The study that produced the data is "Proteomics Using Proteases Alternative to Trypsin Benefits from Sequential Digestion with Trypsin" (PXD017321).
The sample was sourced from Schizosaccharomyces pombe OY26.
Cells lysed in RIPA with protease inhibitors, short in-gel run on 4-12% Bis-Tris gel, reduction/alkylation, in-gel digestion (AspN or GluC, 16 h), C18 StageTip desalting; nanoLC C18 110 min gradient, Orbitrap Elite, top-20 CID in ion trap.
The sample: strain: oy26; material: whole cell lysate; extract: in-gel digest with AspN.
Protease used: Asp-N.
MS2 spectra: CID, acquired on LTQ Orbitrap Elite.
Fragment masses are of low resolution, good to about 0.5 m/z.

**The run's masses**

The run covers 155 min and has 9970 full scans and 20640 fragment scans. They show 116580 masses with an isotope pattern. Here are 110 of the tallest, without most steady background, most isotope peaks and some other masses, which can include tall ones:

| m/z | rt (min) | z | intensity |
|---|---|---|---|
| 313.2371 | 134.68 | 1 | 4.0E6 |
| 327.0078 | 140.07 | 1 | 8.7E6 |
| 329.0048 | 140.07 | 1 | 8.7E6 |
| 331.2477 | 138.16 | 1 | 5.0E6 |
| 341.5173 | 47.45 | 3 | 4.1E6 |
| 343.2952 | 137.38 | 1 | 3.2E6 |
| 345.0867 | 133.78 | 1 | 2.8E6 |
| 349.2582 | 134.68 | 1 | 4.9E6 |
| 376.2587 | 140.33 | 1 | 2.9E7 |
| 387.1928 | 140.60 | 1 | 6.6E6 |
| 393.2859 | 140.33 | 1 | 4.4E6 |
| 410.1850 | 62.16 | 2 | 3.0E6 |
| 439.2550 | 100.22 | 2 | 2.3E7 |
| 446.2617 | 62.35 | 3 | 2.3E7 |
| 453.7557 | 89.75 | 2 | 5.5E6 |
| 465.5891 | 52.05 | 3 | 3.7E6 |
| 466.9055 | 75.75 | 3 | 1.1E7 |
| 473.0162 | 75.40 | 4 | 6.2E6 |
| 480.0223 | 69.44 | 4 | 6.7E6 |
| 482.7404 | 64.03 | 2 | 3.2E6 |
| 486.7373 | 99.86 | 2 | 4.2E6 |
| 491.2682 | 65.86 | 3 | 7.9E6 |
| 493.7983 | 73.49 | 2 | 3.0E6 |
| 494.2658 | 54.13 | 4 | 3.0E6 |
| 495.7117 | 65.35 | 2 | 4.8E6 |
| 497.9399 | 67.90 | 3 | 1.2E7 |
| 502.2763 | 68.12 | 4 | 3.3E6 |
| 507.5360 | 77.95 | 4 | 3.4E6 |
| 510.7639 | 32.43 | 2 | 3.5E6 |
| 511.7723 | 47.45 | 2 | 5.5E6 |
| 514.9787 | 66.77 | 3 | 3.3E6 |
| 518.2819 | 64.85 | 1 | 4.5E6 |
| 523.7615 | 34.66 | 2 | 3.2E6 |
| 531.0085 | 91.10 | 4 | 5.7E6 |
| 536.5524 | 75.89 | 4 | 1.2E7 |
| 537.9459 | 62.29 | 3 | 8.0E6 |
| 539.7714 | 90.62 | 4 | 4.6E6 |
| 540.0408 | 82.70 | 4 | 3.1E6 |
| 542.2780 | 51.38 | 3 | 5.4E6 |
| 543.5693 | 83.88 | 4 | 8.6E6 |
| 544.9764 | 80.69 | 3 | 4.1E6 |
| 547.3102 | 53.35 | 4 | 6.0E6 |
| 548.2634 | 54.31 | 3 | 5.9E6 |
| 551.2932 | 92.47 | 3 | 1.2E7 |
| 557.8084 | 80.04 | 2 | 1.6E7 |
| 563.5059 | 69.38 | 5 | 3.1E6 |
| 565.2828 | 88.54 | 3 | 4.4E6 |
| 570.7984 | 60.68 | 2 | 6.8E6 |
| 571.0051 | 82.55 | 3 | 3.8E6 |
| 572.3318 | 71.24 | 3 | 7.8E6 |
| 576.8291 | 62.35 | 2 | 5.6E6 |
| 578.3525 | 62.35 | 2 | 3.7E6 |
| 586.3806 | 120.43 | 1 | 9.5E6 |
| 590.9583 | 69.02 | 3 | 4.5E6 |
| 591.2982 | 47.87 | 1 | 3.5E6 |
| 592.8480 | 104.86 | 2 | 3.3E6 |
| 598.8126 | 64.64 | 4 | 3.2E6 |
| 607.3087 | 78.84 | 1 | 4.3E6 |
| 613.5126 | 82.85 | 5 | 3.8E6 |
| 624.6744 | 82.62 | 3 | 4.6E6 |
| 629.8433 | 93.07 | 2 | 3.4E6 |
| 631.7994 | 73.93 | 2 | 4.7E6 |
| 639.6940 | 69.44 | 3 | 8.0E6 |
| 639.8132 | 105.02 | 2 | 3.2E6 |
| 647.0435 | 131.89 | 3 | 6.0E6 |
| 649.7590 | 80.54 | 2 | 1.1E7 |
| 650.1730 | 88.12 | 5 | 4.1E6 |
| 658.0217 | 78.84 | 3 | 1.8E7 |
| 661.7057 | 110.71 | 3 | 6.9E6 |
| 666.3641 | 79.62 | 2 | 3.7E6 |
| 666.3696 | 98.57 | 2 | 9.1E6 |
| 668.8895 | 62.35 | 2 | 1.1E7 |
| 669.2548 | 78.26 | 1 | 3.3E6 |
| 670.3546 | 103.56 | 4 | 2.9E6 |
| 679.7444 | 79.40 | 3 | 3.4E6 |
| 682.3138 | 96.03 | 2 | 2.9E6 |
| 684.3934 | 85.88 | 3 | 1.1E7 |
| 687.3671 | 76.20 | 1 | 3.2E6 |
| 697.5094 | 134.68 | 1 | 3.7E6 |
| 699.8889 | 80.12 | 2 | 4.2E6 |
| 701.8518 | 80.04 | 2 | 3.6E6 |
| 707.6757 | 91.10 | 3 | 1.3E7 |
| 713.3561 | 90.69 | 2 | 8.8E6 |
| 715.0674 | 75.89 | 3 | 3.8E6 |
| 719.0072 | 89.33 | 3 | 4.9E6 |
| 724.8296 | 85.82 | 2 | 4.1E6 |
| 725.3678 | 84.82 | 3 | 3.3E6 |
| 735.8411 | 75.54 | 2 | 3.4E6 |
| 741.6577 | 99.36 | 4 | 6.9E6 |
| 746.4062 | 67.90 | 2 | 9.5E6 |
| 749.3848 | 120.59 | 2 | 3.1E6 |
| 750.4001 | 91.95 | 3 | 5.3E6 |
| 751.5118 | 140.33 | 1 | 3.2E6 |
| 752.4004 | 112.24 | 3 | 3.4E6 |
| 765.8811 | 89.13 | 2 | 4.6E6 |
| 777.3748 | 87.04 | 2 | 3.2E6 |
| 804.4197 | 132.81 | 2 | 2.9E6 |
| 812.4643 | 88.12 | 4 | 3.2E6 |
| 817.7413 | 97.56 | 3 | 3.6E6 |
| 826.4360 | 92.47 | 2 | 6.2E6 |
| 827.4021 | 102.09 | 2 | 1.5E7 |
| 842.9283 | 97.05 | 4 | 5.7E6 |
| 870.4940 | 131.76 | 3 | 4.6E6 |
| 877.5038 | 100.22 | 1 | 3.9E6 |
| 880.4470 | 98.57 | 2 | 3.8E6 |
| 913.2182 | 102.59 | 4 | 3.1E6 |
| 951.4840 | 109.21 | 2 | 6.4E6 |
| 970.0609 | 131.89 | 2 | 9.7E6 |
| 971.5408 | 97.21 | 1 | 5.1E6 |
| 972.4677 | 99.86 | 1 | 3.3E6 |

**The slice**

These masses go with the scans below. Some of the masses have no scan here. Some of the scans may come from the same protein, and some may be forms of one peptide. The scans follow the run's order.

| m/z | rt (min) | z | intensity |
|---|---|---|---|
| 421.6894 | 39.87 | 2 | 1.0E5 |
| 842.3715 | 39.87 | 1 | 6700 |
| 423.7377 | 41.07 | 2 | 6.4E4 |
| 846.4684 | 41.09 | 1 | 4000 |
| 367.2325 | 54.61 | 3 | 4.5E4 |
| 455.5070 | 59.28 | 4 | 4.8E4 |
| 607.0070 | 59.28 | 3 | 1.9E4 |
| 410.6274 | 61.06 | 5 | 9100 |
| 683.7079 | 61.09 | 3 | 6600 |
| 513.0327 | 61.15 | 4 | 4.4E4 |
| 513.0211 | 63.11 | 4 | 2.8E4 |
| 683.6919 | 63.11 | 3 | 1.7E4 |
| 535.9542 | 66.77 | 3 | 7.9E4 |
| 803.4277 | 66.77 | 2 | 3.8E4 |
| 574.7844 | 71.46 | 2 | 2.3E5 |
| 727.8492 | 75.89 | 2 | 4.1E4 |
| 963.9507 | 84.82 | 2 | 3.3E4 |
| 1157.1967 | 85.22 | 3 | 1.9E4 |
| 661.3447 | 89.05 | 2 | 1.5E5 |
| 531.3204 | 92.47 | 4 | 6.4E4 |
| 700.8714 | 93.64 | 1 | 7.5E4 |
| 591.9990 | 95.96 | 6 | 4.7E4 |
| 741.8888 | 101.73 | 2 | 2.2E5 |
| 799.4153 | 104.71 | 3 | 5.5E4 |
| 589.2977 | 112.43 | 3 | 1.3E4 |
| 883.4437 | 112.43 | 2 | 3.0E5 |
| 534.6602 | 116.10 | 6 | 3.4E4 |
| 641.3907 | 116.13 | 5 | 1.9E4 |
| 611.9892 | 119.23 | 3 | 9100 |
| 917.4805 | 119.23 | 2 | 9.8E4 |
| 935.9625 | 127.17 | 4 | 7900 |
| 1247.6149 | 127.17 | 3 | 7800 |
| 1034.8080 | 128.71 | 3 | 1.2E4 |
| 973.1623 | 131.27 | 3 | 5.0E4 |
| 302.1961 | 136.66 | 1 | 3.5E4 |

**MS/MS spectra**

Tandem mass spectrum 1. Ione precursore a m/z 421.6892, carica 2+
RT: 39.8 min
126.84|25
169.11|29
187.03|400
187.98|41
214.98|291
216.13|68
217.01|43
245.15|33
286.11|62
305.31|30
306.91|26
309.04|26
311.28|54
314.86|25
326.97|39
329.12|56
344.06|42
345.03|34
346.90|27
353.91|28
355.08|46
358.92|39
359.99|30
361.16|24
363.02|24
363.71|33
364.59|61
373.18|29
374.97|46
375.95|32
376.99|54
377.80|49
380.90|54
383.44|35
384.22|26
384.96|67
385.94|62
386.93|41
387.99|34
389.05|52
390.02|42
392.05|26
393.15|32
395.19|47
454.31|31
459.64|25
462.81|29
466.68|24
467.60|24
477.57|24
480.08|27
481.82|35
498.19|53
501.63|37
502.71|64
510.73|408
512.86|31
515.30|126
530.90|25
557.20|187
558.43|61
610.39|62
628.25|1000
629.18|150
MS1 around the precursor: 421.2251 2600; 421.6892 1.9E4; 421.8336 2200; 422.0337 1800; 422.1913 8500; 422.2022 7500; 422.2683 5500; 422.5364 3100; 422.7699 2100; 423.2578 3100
Peak labels:
y4: 557.20
y5: 628.25
b2: 214.98
b3: 286.11
b4: 373.18
a2: 187.03
y5 13C: 629.18
Proposed peptides:
#1 DVASKYC[+57.0215] (confidence 99%)
From: NADP-specific glutamate dehydrogenase (gdh1, P78804)

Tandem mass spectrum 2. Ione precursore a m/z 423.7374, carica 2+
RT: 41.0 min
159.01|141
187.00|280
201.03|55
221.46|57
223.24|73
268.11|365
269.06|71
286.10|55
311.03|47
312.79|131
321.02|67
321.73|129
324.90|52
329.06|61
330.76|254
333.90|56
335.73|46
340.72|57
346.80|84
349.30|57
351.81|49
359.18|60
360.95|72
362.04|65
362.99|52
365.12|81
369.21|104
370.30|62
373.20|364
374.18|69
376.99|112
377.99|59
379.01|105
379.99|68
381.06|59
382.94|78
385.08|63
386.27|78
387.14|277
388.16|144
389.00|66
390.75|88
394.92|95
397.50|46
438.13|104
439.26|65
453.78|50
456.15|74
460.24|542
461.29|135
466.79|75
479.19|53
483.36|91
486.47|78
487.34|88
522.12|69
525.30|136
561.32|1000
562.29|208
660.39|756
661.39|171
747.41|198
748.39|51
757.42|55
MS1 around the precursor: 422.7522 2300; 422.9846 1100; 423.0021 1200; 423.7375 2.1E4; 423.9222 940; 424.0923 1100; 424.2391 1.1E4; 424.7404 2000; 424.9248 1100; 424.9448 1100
Peak labels:
y3: 373.20
y4: 460.24
y5: 561.32
y6: 660.39
y6^2: 330.76
y7: 747.41
b2: 187.00
b3: 286.10
b4: 387.14
b3-H2O: 268.11
b4-H2O: 369.21
b5-H2O: 456.15
a2: 159.01
a4: 359.18
y4 13C: 461.29
y5 13C: 562.29
y6 13C: 661.39
y7 13C: 748.39
Proposed peptides:
#1 VSVTSPTR (confidence 99%)
From: UPF0619 GPI-anchored membrane protein C1322.10 (SPCC1322.10, O94549)

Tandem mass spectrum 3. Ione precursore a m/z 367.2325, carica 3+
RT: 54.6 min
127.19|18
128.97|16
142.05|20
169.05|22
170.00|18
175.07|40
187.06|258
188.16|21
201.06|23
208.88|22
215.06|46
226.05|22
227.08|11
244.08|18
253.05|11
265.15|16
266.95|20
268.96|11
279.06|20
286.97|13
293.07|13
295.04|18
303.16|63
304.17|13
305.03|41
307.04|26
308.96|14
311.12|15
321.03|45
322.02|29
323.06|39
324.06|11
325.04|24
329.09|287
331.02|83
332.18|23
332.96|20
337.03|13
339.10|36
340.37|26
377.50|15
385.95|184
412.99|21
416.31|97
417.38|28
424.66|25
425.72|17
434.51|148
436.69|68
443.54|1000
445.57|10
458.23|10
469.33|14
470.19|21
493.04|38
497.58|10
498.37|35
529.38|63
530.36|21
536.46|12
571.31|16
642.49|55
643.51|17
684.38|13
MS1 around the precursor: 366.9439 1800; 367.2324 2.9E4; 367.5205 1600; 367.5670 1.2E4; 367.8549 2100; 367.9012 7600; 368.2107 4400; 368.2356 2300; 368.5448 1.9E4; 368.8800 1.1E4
Peak labels:
y1: 175.07
y2: 303.16
y3: 416.31
y4: 529.38
y5: 642.49
y6^2: 385.95
y7^2: 443.54
y8^2: 493.04
y8^3: 329.09
b2: 215.06
y7-H2O^2: 434.51
a2: 187.06
y3 13C: 417.38
y4 13C: 530.36
y5 13C: 643.51
Proposed peptides:
#1 DVDKLLLKR (confidence 99%)
From: Protein hob1 (hob1, O74352)

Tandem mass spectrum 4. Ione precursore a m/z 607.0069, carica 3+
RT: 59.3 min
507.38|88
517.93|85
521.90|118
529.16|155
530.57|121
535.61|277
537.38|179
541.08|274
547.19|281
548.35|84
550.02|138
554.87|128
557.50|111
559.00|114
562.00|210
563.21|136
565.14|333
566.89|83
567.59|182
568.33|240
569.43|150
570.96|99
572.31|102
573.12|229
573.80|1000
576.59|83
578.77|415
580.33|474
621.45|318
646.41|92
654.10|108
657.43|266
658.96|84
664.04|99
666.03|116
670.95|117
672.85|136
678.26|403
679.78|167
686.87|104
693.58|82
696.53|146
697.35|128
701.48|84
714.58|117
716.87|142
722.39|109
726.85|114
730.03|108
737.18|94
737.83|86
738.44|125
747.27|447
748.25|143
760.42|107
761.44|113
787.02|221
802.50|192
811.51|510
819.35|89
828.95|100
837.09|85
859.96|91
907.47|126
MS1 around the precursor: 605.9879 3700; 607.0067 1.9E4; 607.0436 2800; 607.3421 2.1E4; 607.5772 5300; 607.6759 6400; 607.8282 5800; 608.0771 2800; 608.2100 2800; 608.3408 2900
Peak labels:
y5: 547.19
y6: 646.41
y7: 760.42
y8: 907.47
y10^2: 562.00
y12^2: 696.53
y13^2: 747.27
b13^2: 730.03
b15^2: 837.09
y5 13C: 548.35
Proposed peptides:
#1 TPQTLRSKFNVGEITK (confidence 99%)
From: Protein hob1 (hob1, O74352)

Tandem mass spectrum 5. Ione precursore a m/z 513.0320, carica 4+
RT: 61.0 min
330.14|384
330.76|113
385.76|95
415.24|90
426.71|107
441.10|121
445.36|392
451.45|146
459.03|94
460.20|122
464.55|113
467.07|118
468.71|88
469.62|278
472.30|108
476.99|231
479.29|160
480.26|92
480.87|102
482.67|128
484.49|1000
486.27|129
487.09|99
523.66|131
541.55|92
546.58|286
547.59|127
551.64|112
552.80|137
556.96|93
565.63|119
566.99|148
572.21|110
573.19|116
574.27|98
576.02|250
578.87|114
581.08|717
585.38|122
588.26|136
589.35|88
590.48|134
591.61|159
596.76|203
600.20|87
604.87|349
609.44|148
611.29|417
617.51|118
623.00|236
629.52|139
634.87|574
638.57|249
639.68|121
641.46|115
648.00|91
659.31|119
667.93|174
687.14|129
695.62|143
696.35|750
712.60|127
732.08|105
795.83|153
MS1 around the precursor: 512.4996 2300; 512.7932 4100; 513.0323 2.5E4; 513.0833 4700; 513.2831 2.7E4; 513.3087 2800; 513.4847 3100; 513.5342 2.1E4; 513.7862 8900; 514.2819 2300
Peak labels:
y4: 460.20
y5: 588.26
y6: 659.31
y6^2: 330.14
y8^2: 445.36
b10^2: 581.08
b12^2: 696.35
b16^3: 611.29
b17^3: 634.87
Proposed peptides:
#1 DAGRRFKSLETEAKKLAE (confidence 90%)
From: Protein hob1 (hob1, O74352)

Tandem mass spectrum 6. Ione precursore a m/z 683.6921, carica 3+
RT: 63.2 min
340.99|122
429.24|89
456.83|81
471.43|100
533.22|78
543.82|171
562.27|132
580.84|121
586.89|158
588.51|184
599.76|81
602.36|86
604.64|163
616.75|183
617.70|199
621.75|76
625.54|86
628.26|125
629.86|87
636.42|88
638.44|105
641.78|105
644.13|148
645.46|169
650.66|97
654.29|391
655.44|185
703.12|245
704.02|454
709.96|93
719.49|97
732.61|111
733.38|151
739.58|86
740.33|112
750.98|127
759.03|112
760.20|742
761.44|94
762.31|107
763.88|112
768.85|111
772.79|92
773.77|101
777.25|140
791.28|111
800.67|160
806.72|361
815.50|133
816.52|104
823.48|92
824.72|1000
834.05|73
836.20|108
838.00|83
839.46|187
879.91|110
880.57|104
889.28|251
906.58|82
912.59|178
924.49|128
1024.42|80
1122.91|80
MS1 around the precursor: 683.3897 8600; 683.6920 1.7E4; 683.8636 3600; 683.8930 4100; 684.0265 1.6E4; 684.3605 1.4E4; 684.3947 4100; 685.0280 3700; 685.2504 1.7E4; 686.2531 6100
Peak labels:
y4: 471.43
y9^2: 533.22
y11^2: 654.29
y13^2: 760.20
y14^2: 824.72
b8-H2O or y7-NH3: 839.46
Proposed peptides:
#1 DSAQEIVNQHAEKKPEIL (confidence 99%)
From: Uncharacterized oxidoreductase C663.08c (SPCC663.08c, Q7Z9I3)

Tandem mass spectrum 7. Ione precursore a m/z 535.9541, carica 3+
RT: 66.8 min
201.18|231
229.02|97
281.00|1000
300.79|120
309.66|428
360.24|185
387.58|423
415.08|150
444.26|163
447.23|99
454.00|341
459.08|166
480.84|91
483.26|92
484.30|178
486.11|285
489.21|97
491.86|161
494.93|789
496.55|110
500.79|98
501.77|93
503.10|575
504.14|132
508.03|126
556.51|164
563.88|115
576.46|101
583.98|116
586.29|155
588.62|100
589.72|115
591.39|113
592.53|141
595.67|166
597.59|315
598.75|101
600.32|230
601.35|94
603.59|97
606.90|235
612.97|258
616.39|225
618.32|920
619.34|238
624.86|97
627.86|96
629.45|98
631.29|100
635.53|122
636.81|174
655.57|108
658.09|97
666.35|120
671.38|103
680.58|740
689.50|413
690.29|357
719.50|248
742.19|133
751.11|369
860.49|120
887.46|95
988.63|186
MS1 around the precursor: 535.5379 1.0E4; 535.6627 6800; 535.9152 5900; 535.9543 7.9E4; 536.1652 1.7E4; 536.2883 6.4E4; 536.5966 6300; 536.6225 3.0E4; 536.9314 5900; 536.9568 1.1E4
Peak labels:
y6: 618.32
y6^2: 309.66
y7: 719.50
y7^2: 360.24
y13^2: 689.50
b2: 229.02
b4: 447.23
b8: 887.46
b9: 988.63
b9^2: 494.93
b14^2: 751.11
y6-H2O: 600.32
a2: 201.18
y11^3 or b7^2: 387.58
y6-H2O 13C: 601.35
y6 13C: 619.34
Proposed peptides:
#1 DLFAKQALTPEKSAS (confidence 99%)
From: Uncharacterized oxidoreductase C663.08c (SPCC663.08c, Q7Z9I3)

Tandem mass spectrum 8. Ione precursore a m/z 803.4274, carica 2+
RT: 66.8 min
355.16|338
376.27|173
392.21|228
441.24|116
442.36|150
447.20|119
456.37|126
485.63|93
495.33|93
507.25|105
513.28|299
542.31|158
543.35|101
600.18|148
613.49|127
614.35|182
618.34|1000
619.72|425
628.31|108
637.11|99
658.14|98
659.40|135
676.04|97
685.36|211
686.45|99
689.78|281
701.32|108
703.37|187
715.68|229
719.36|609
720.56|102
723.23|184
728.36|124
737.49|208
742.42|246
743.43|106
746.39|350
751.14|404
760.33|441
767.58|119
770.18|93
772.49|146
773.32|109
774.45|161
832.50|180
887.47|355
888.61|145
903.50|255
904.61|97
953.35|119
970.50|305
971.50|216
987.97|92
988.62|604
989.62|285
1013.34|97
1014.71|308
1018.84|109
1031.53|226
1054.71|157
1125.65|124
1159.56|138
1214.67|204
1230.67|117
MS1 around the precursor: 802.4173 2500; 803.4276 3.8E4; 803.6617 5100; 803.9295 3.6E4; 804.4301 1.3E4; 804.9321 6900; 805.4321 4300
The same neutral mass as scan 7, at another charge and at about the same time. Recurring here: that scan's b4, b8, b9, b14^2, y6 and y7.
Peak labels:
y4: 392.21
y6: 618.34
y7: 719.36
y8: 832.50
y9: 903.50
y10: 1031.53
y11: 1159.56
y12: 1230.67
b3: 376.27
b4: 447.20
b6: 703.37
b7: 774.45
b8: 887.47
b9: 988.62
b11: 1214.67
b14^2: 751.14
y7-H2O: 701.32
b6-H2O: 685.36
b9-H2O: 970.50
y14^2 or a7: 746.39
b6-H2O 13C: 686.45
b8 13C: 888.61
y9 13C: 904.61
b9 13C: 989.62
Proposed peptides:
#1 DLFAKQALTPEKSAS (confidence 99%)
From: Uncharacterized oxidoreductase C663.08c (SPCC663.08c, Q7Z9I3)

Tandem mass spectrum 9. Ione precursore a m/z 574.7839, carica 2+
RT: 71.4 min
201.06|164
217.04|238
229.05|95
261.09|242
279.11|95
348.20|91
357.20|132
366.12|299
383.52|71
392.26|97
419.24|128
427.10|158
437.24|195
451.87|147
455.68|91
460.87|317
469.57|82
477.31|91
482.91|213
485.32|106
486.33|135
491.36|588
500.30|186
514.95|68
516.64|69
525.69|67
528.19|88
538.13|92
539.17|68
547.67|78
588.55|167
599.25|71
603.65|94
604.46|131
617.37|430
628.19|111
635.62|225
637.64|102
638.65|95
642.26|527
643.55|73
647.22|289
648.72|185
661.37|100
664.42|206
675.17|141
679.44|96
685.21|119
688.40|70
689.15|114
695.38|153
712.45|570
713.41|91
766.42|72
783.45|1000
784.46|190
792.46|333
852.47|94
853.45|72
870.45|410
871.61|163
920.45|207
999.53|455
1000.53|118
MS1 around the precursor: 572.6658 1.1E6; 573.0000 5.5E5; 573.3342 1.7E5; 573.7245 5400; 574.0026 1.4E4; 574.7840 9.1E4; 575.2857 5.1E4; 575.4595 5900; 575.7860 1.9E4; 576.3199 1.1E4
Peak labels:
y2: 279.11
y3: 366.12
y4: 437.24
y6: 664.42
y7: 792.46
y8: 920.45
y8^2: 460.87
b2: 229.05
b3: 357.20
b4: 485.32
b5: 599.25
b6: 712.45
b7: 783.45
b8: 870.45
b9: 999.53
y2-H2O: 261.09
b6-NH3: 695.38
b7-NH3: 766.42
b8-H2O: 852.47
a2: 201.06
b6 13C: 713.41
b7 13C: 784.46
b8 13C: 871.61
b9 13C: 1000.53
Proposed peptides:
#1 DLQKNLASEM (confidence 99%)
From: Protein hob1 (hob1, O74352)

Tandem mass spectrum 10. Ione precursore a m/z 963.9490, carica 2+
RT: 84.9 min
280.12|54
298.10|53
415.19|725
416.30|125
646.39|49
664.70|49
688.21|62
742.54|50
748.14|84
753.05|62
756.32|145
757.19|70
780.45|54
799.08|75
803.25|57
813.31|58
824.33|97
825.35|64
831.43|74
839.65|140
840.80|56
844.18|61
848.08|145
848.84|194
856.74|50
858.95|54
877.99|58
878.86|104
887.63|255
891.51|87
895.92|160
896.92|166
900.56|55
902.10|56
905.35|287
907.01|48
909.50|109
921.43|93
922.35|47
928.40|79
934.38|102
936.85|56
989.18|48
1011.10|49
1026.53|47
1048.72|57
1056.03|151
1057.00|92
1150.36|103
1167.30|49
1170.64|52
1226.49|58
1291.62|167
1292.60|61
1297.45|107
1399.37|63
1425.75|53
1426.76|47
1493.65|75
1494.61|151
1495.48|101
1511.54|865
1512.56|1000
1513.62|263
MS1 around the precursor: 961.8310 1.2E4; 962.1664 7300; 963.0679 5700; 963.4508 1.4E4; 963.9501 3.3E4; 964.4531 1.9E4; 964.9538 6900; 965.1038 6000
Peak labels:
y4: 415.19
y7: 756.32
y9: 900.56
y13: 1425.75
b7: 824.33
b9: 1026.53
b14: 1511.54
y17-H2O^2: 896.92
b6-H2O: 646.39
b8-H2O: 921.43
b14-H2O: 1493.65
b14-NH3: 1494.61
y4 13C: 416.30
y7 13C: 757.19
y13 13C: 1426.76
b14-NH3 13C: 1495.48
b14 13C: 1512.56
Proposed peptides:
#1 DVASKYC[+57.0215]DSGSNNIPSLV selected as M+1 (confidence 95%)
From: NADP-specific glutamate dehydrogenase (gdh1, P78804)

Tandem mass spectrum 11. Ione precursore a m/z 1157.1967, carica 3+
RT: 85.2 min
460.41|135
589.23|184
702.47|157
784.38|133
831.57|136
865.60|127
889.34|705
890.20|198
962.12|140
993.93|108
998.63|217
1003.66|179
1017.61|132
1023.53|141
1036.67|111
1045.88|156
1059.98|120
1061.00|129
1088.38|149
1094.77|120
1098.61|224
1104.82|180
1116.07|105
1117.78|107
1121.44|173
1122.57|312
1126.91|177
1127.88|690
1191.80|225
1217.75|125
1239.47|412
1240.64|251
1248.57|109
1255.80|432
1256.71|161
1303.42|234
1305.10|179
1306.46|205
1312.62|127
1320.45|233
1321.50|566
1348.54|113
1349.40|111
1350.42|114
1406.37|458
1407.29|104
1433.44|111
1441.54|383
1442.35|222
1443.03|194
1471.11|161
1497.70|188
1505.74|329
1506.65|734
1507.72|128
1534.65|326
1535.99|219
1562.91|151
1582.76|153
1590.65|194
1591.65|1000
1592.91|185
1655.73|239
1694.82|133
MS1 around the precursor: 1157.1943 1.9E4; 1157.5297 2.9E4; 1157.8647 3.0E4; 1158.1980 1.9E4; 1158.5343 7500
Peak labels:
y11: 1088.38
y12: 1217.75
y24^2: 1239.47
y25^2: 1303.42
b6: 702.47
b16^2: 889.34
b19^2: 1045.88
b20^2: 1126.91
b21^2: 1191.80
b22^2: 1255.80
b23^2: 1320.45
b24^2: 1348.54
b28^2: 1534.65
b29^2: 1590.65
b29^3: 1061.00
b30^2: 1655.73
b31^3: 1127.88
b19-H2O^2: 1036.67
y5 or b4: 460.41
y6 or b5: 589.23
y9 or b15^2: 831.57
y27^2 or b26^2: 1441.54
y28^2 or b27^2: 1505.74
Proposed peptides:
#1 DAC[+57.0215]IEIYKPISGRASDPESYEQEGNAEGIEAA (confidence 99%)
From: Protein hob1 (hob1, O74352)

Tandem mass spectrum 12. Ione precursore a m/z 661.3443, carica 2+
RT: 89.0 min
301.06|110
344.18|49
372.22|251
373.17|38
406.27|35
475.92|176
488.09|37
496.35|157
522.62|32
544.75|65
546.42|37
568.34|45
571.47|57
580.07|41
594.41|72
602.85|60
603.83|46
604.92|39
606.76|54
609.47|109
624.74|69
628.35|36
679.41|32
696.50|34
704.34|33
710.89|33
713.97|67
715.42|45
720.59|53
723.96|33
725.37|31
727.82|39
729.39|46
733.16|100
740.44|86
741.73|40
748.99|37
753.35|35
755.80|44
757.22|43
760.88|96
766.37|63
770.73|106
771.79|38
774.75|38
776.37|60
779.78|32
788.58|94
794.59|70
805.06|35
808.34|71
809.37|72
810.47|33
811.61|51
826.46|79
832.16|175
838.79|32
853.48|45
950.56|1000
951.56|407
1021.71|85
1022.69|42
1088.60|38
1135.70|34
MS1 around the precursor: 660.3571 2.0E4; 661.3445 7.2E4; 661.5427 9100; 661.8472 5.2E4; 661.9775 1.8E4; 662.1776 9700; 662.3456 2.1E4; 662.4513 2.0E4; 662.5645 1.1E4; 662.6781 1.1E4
Peak labels: none
Proposed peptides: not identified

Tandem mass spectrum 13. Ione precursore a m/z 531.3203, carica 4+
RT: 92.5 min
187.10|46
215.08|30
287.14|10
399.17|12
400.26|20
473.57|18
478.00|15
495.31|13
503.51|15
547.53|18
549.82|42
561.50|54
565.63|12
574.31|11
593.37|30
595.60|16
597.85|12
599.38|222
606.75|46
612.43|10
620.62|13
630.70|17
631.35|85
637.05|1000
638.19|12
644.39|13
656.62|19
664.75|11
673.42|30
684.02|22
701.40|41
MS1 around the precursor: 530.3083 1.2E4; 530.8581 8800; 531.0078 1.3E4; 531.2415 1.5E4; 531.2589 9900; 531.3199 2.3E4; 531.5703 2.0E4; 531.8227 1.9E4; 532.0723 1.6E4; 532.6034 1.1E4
Peak labels:
y10^2: 549.82
y11^2: 606.75
y16^3: 599.38
y17^3: 637.05
b2: 215.08
a2: 187.10
Proposed peptides:
#1 DVINTRIVNPTGELLKIVK (confidence 90%)
From: Protein hob1 (hob1, O74352)

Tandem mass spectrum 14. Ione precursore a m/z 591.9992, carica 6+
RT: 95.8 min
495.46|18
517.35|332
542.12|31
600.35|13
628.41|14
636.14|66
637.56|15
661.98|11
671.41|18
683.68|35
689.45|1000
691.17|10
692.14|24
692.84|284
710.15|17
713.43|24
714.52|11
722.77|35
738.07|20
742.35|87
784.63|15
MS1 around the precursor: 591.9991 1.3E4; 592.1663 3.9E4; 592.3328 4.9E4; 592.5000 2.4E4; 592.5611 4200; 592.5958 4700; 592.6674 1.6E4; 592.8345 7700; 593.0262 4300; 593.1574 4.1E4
Peak labels:
y5: 517.35
y18^3: 689.45
b7: 713.43
b13^2: 636.14
b14^2: 692.84
b15^2: 742.35
b7 13C: 714.52
Proposed peptides:
#1 DSKGVLIAKTAEGLVPEEIHEIMALKEKRASIA (confidence 60%)
From: NADP-specific glutamate dehydrogenase (gdh1, P78804), if the peptide is right

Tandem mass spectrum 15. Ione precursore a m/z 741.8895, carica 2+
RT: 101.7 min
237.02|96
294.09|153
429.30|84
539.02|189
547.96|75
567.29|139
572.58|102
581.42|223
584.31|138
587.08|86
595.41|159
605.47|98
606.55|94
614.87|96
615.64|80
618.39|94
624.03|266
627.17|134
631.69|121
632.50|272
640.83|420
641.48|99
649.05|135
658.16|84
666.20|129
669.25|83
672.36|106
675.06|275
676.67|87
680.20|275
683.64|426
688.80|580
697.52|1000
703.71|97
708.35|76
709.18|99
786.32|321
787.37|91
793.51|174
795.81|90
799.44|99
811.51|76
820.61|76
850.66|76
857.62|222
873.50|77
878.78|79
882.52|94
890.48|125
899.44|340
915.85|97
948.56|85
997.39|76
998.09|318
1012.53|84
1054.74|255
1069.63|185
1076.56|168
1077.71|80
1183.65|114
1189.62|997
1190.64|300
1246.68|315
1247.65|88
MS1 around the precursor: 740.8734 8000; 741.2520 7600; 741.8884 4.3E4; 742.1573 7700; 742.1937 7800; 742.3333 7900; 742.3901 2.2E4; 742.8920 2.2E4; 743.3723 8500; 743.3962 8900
Peak labels:
y2: 237.02
y3: 294.09
y6: 672.36
y7: 786.32
y8: 899.44
y9: 1012.53
y10: 1069.63
y11: 1183.65
y12^2: 649.05
b6: 584.31
b8: 811.51
b9: 948.56
b10: 1076.56
b11: 1189.62
b12: 1246.68
b12^2: 624.03
b6-NH3: 567.29
b8-H2O: 793.51
b7 or b13^2: 697.52
y7 13C: 787.37
b10 13C: 1077.71
b11 13C: 1190.64
b12 13C: 1247.65
Proposed peptides:
#1 DAINGLLNHQIGFA (confidence 99%)
From: Protein hob1 (hob1, O74352)

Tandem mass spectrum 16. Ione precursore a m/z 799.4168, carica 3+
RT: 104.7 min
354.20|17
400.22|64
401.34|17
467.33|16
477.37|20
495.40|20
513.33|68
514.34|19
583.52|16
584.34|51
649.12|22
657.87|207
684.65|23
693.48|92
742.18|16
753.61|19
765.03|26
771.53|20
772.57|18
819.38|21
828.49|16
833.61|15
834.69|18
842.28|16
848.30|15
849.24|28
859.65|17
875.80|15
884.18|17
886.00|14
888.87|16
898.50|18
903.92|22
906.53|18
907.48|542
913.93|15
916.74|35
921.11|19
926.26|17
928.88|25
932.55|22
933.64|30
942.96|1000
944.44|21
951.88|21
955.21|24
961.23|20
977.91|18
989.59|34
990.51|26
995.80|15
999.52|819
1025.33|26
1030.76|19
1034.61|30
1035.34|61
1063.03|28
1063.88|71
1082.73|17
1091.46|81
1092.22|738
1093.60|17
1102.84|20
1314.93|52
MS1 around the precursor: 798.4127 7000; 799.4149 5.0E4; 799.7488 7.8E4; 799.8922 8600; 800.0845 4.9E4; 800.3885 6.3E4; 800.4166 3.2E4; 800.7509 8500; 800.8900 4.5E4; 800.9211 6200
Peak labels:
y7: 819.38
y8: 932.55
y18^2: 942.96
y19^2: 999.52
y20^2: 1034.61
y21^2: 1063.03
y22^2: 1091.46
b5: 400.22
b6: 513.33
b7: 584.34
y18-H2O^2: 933.64
b6-H2O: 495.40
b5 13C: 401.34
b6 13C: 514.34
Proposed peptides:
#1 DVGGAIAPAAEVGKEVINEVENSK (confidence 90%)
From: V-type proton ATPase subunit D (vma8, O59823)

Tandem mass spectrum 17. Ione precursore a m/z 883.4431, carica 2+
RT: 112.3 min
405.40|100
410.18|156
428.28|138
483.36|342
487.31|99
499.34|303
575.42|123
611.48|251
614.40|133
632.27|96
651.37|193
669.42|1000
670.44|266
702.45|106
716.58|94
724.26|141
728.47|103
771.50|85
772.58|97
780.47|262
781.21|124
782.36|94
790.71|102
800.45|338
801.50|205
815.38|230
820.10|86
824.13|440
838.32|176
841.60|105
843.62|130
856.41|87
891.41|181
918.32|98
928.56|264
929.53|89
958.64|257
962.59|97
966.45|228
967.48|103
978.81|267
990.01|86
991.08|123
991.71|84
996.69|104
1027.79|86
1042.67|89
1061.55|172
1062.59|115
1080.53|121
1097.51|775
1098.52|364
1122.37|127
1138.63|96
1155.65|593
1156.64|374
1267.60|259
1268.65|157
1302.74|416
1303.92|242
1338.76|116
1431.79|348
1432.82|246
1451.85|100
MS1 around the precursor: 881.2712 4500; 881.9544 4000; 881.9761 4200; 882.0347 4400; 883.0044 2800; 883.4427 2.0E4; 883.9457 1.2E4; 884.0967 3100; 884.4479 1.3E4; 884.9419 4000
Peak labels:
y6: 724.26
y7: 838.32
y8: 966.45
y9: 1097.51
y11: 1267.60
y12: 1338.76
y13: 1451.85
y14^2: 790.71
b4: 428.28
b5: 499.34
b7: 669.42
b8: 800.45
b9: 928.56
b10: 1042.67
b11: 1155.65
b12: 1302.74
b13: 1431.79
b13^2: 716.58
b15^2: 824.13
y9-NH3: 1080.53
b4-H2O: 410.18
b7-H2O: 651.37
b11-NH3: 1138.63
b7 13C: 670.44
b8 13C: 801.50
b9 13C: 929.53
y8 13C: 967.48
y9 13C: 1098.52
b11 13C: 1156.64
y11 13C: 1268.65
b12 13C: 1303.92
b13 13C: 1432.82
Proposed peptides:
#1 DAKLAGIMQNIFEQST (confidence 99%)
From: NADP-specific glutamate dehydrogenase (gdh1, P78804)

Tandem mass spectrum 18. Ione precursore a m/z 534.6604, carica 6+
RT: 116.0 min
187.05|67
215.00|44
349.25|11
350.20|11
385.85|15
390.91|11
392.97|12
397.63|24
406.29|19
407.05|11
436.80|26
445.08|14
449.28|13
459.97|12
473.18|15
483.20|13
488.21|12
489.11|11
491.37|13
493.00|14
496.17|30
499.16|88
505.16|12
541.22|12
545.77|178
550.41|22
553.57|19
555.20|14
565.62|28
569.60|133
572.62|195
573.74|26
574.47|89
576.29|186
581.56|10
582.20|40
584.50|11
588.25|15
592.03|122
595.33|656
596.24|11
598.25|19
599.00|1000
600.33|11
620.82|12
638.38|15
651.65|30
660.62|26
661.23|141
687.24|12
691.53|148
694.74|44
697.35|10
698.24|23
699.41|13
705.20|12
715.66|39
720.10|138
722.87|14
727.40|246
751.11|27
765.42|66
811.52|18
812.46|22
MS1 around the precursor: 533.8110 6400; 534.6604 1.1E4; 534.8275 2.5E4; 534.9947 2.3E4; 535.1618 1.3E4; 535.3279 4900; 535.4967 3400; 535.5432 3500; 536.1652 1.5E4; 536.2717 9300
Peak labels:
y9^2: 550.41
y15^3: 599.00
y18^3: 694.74
b2: 215.00
b7: 812.46
a2: 187.05
Proposed peptides:
#1 DVINTRIVNPTGELLKIVKDVDKLLLKR (confidence 90%)
From: Protein hob1 (hob1, O74352)

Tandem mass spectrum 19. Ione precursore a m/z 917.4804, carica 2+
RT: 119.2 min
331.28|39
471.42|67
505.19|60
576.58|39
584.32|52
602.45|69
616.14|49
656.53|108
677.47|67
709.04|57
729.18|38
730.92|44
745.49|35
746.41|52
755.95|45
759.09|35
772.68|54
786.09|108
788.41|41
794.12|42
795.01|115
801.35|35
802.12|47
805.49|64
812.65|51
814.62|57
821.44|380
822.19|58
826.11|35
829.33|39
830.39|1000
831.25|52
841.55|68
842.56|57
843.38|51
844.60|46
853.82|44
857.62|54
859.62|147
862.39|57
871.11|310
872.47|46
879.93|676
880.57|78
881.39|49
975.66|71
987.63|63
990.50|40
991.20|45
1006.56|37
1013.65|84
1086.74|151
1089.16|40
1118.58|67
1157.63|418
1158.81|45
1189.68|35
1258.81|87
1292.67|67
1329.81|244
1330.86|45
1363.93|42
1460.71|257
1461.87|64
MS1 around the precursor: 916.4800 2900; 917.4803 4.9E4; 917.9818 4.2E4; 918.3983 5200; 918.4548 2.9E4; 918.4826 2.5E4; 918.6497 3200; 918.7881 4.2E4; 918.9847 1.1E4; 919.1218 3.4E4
Peak labels:
y7: 677.47
y10: 975.66
y14: 1363.93
b5: 471.42
b8: 746.41
b9: 859.62
b10: 987.63
b11: 1086.74
b12: 1157.63
b13: 1258.81
b14: 1329.81
b15: 1460.71
b16^2: 795.01
b18^2: 879.93
b9-H2O: 841.55
b14-H2O^2: 656.53
b16-H2O^2: 786.09
b18-H2O^2: 871.11
b12 13C: 1158.81
b14 13C: 1330.86
b15 13C: 1461.87
Proposed peptides:
#1 DGANIAGFLKVATAMQAVG (confidence 99%)
From: NADP-specific glutamate dehydrogenase (gdh1, P78804)

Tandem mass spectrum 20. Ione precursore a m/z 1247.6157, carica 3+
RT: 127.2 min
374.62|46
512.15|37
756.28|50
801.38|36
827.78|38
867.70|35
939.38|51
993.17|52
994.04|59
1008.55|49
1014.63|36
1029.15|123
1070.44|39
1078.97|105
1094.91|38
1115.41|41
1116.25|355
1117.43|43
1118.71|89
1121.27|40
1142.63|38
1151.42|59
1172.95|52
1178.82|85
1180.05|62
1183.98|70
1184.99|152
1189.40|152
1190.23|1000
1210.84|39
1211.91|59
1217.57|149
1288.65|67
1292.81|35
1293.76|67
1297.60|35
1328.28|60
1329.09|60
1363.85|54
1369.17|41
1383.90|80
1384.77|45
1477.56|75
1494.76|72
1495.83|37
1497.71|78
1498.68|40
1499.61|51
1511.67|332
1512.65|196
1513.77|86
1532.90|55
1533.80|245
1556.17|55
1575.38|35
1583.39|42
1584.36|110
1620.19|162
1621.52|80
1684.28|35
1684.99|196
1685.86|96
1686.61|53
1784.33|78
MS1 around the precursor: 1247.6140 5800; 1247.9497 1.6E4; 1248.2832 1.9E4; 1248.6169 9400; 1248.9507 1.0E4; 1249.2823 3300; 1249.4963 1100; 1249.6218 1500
Peak labels:
y13: 1292.81
y14: 1363.85
y33^2: 1684.99
b8: 939.38
b14: 1511.67
b14^2: 756.28
b23^2: 1189.40
b27^2: 1383.90
b30^2: 1532.90
b31^2: 1583.39
b33^2: 1684.28
y12-H2O: 1217.57
b9-H2O: 1008.55
b14 13C: 1512.65
Proposed peptides:
#1 DVASKYC[+57.0215]DSGSNNIPSLVDGANIAGFLKVATAMQAVG (confidence 90%)
From: NADP-specific glutamate dehydrogenase (gdh1, P78804)

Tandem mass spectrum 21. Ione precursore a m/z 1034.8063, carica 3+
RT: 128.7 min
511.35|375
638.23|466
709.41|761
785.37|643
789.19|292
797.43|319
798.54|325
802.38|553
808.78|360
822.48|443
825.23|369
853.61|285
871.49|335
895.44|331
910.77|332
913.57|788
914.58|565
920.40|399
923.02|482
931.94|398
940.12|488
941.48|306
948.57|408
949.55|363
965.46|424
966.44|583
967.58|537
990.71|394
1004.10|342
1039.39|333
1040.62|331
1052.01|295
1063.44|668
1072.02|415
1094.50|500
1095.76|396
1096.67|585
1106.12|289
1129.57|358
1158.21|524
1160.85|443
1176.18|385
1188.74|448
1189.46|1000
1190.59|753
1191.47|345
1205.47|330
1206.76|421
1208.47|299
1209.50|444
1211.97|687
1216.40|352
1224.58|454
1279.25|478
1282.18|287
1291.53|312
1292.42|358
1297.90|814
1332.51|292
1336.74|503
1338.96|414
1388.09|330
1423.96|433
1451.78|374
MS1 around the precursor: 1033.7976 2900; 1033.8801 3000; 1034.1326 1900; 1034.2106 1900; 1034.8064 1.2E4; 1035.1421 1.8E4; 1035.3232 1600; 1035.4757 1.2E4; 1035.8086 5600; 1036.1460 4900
Peak labels:
y5: 638.23
y6: 709.41
y7: 822.48
y9: 966.44
y10: 1094.50
y11: 1208.47
b7: 785.37
b8: 913.57
b10: 1189.46
y12 or b11: 1336.74
b8 13C: 914.58
b10 13C: 1190.59
Proposed peptides:
#1 DLPTDGWQIYFNGATSQNQGSLAQSEQF (confidence 90%)
From: UPF0619 GPI-anchored membrane protein C1322.10 (SPCC1322.10, O94549)

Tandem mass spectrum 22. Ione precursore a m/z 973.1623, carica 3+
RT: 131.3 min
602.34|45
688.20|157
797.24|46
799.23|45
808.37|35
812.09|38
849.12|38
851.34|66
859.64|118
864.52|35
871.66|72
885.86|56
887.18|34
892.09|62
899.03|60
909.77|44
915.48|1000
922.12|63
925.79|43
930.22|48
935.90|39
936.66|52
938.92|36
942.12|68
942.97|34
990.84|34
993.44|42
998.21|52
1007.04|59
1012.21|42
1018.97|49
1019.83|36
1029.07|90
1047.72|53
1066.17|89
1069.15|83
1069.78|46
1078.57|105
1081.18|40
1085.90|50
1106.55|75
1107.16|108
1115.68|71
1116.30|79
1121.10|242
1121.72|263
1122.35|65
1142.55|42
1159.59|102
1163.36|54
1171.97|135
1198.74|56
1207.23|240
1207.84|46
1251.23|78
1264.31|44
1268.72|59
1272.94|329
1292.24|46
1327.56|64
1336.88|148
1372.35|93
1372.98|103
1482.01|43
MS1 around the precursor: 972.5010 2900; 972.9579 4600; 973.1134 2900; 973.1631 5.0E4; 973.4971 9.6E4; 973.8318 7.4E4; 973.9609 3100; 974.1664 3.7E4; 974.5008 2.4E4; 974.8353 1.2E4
Compared with scan 20, the neutral mass is about 823.36 Da lighter. Moved by the same mass, divided by the ion's charge: that scan's b14 to 688.20 (b7 here), b30^2 to 1121.10 (b23^2 here), b33^2 to 1272.94 (b26^2 here).
Peak labels:
y23^2: 1115.68
b7: 688.20
b14: 1327.56
b19^2: 915.48
b23^2: 1121.10
b25^2: 1207.23
b26^2: 1272.94
b27^2: 1336.88
b28^2: 1372.35
b24^2 or y24^2: 1171.97
Proposed peptides:
#1 DSGSNNIPSLVDGANIAGFLKVATAMQAVG (confidence 90%)
From: NADP-specific glutamate dehydrogenase (gdh1, P78804)

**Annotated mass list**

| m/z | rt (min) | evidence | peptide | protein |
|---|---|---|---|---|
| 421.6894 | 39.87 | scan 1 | DVASKYC[+57.0215] | gdh1 |
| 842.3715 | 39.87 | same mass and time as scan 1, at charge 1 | DVASKYC[+57.0215] | gdh1 |
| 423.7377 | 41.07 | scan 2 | VSVTSPTR | SPCC1322.10 |
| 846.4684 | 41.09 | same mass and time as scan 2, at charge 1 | VSVTSPTR | SPCC1322.10 |
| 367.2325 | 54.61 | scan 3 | DVDKLLLKR | hob1 |
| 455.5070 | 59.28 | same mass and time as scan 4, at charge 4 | TPQTLRSKFNVGEITK | hob1 |
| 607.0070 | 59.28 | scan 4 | TPQTLRSKFNVGEITK | hob1 |
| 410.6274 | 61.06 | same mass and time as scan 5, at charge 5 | DAGRRFKSLETEAKKLAE | hob1 |
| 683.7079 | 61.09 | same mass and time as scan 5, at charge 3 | DAGRRFKSLETEAKKLAE | hob1 |
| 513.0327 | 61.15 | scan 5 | DAGRRFKSLETEAKKLAE | hob1 |
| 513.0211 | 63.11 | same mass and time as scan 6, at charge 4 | DSAQEIVNQHAEKKPEIL | SPCC663.08c |
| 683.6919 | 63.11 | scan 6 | DSAQEIVNQHAEKKPEIL | SPCC663.08c |
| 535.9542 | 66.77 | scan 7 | DLFAKQALTPEKSAS | SPCC663.08c |
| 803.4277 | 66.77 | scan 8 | DLFAKQALTPEKSAS | SPCC663.08c |
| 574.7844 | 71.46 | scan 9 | DLQKNLASEM | hob1 |
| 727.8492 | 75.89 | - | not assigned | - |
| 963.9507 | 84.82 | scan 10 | DVASKYC[+57.0215]DSGSNNIPSLV selected as M+1 | gdh1 |
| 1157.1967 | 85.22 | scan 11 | DAC[+57.0215]IEIYKPISGRASDPESYEQEGNAEGIEAA | hob1 |
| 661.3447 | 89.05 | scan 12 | not assigned | - |
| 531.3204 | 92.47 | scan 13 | DVINTRIVNPTGELLKIVK | hob1 |
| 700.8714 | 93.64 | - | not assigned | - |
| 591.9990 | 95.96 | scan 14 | DSKGVLIAKTAEGLVPEEIHEIMALKEKRASIA (uncertain) | gdh1, if the peptide is right |
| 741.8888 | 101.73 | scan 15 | DAINGLLNHQIGFA | hob1 |
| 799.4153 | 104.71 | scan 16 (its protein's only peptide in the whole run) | DVGGAIAPAAEVGKEVINEVENSK | vma8 (rests on one peptide) |
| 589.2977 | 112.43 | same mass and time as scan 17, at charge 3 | DAKLAGIMQNIFEQST | gdh1 |
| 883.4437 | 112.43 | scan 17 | DAKLAGIMQNIFEQST | gdh1 |
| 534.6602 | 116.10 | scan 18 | DVINTRIVNPTGELLKIVKDVDKLLLKR | hob1 |
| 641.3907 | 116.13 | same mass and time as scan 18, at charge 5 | DVINTRIVNPTGELLKIVKDVDKLLLKR | hob1 |
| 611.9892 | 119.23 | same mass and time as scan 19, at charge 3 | DGANIAGFLKVATAMQAVG | gdh1 |
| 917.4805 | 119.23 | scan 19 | DGANIAGFLKVATAMQAVG | gdh1 |
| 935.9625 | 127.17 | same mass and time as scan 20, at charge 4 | DVASKYC[+57.0215]DSGSNNIPSLVDGANIAGFLKVATAMQAVG | gdh1 |
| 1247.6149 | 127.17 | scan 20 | DVASKYC[+57.0215]DSGSNNIPSLVDGANIAGFLKVATAMQAVG | gdh1 |
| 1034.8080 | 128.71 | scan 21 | DLPTDGWQIYFNGATSQNQGSLAQSEQF | SPCC1322.10 |
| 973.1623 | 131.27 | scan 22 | DSGSNNIPSLVDGANIAGFLKVATAMQAVG | gdh1 |
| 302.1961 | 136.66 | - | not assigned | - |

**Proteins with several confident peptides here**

- Scans 1, 10, 17, 19, 20 and 22: 6 peptides of NADP-specific glutamate dehydrogenase (gdh1, P78804). These scans cover residues 396-448 of its 451 residues. Scan 14 may belong here too.
- Scans 2 and 21: 2 peptides of UPF0619 GPI-anchored membrane protein C1322.10 (SPCC1322.10, O94549). These scans cover residues 21-28 and 88-115 of its 262 residues.
- Scans 3, 4, 5, 9, 11, 13, 15 and 18: 8 peptides of Protein hob1 (hob1, O74352). These scans cover residues 13-28, 34-51, 58-103 and 112-149 of its 466 residues.
- Scans 6, 7 and 8: 2 peptides of Uncharacterized oxidoreductase C663.08c (SPCC663.08c, Q7Z9I3). These scans cover residues 194-226 of its 253 residues.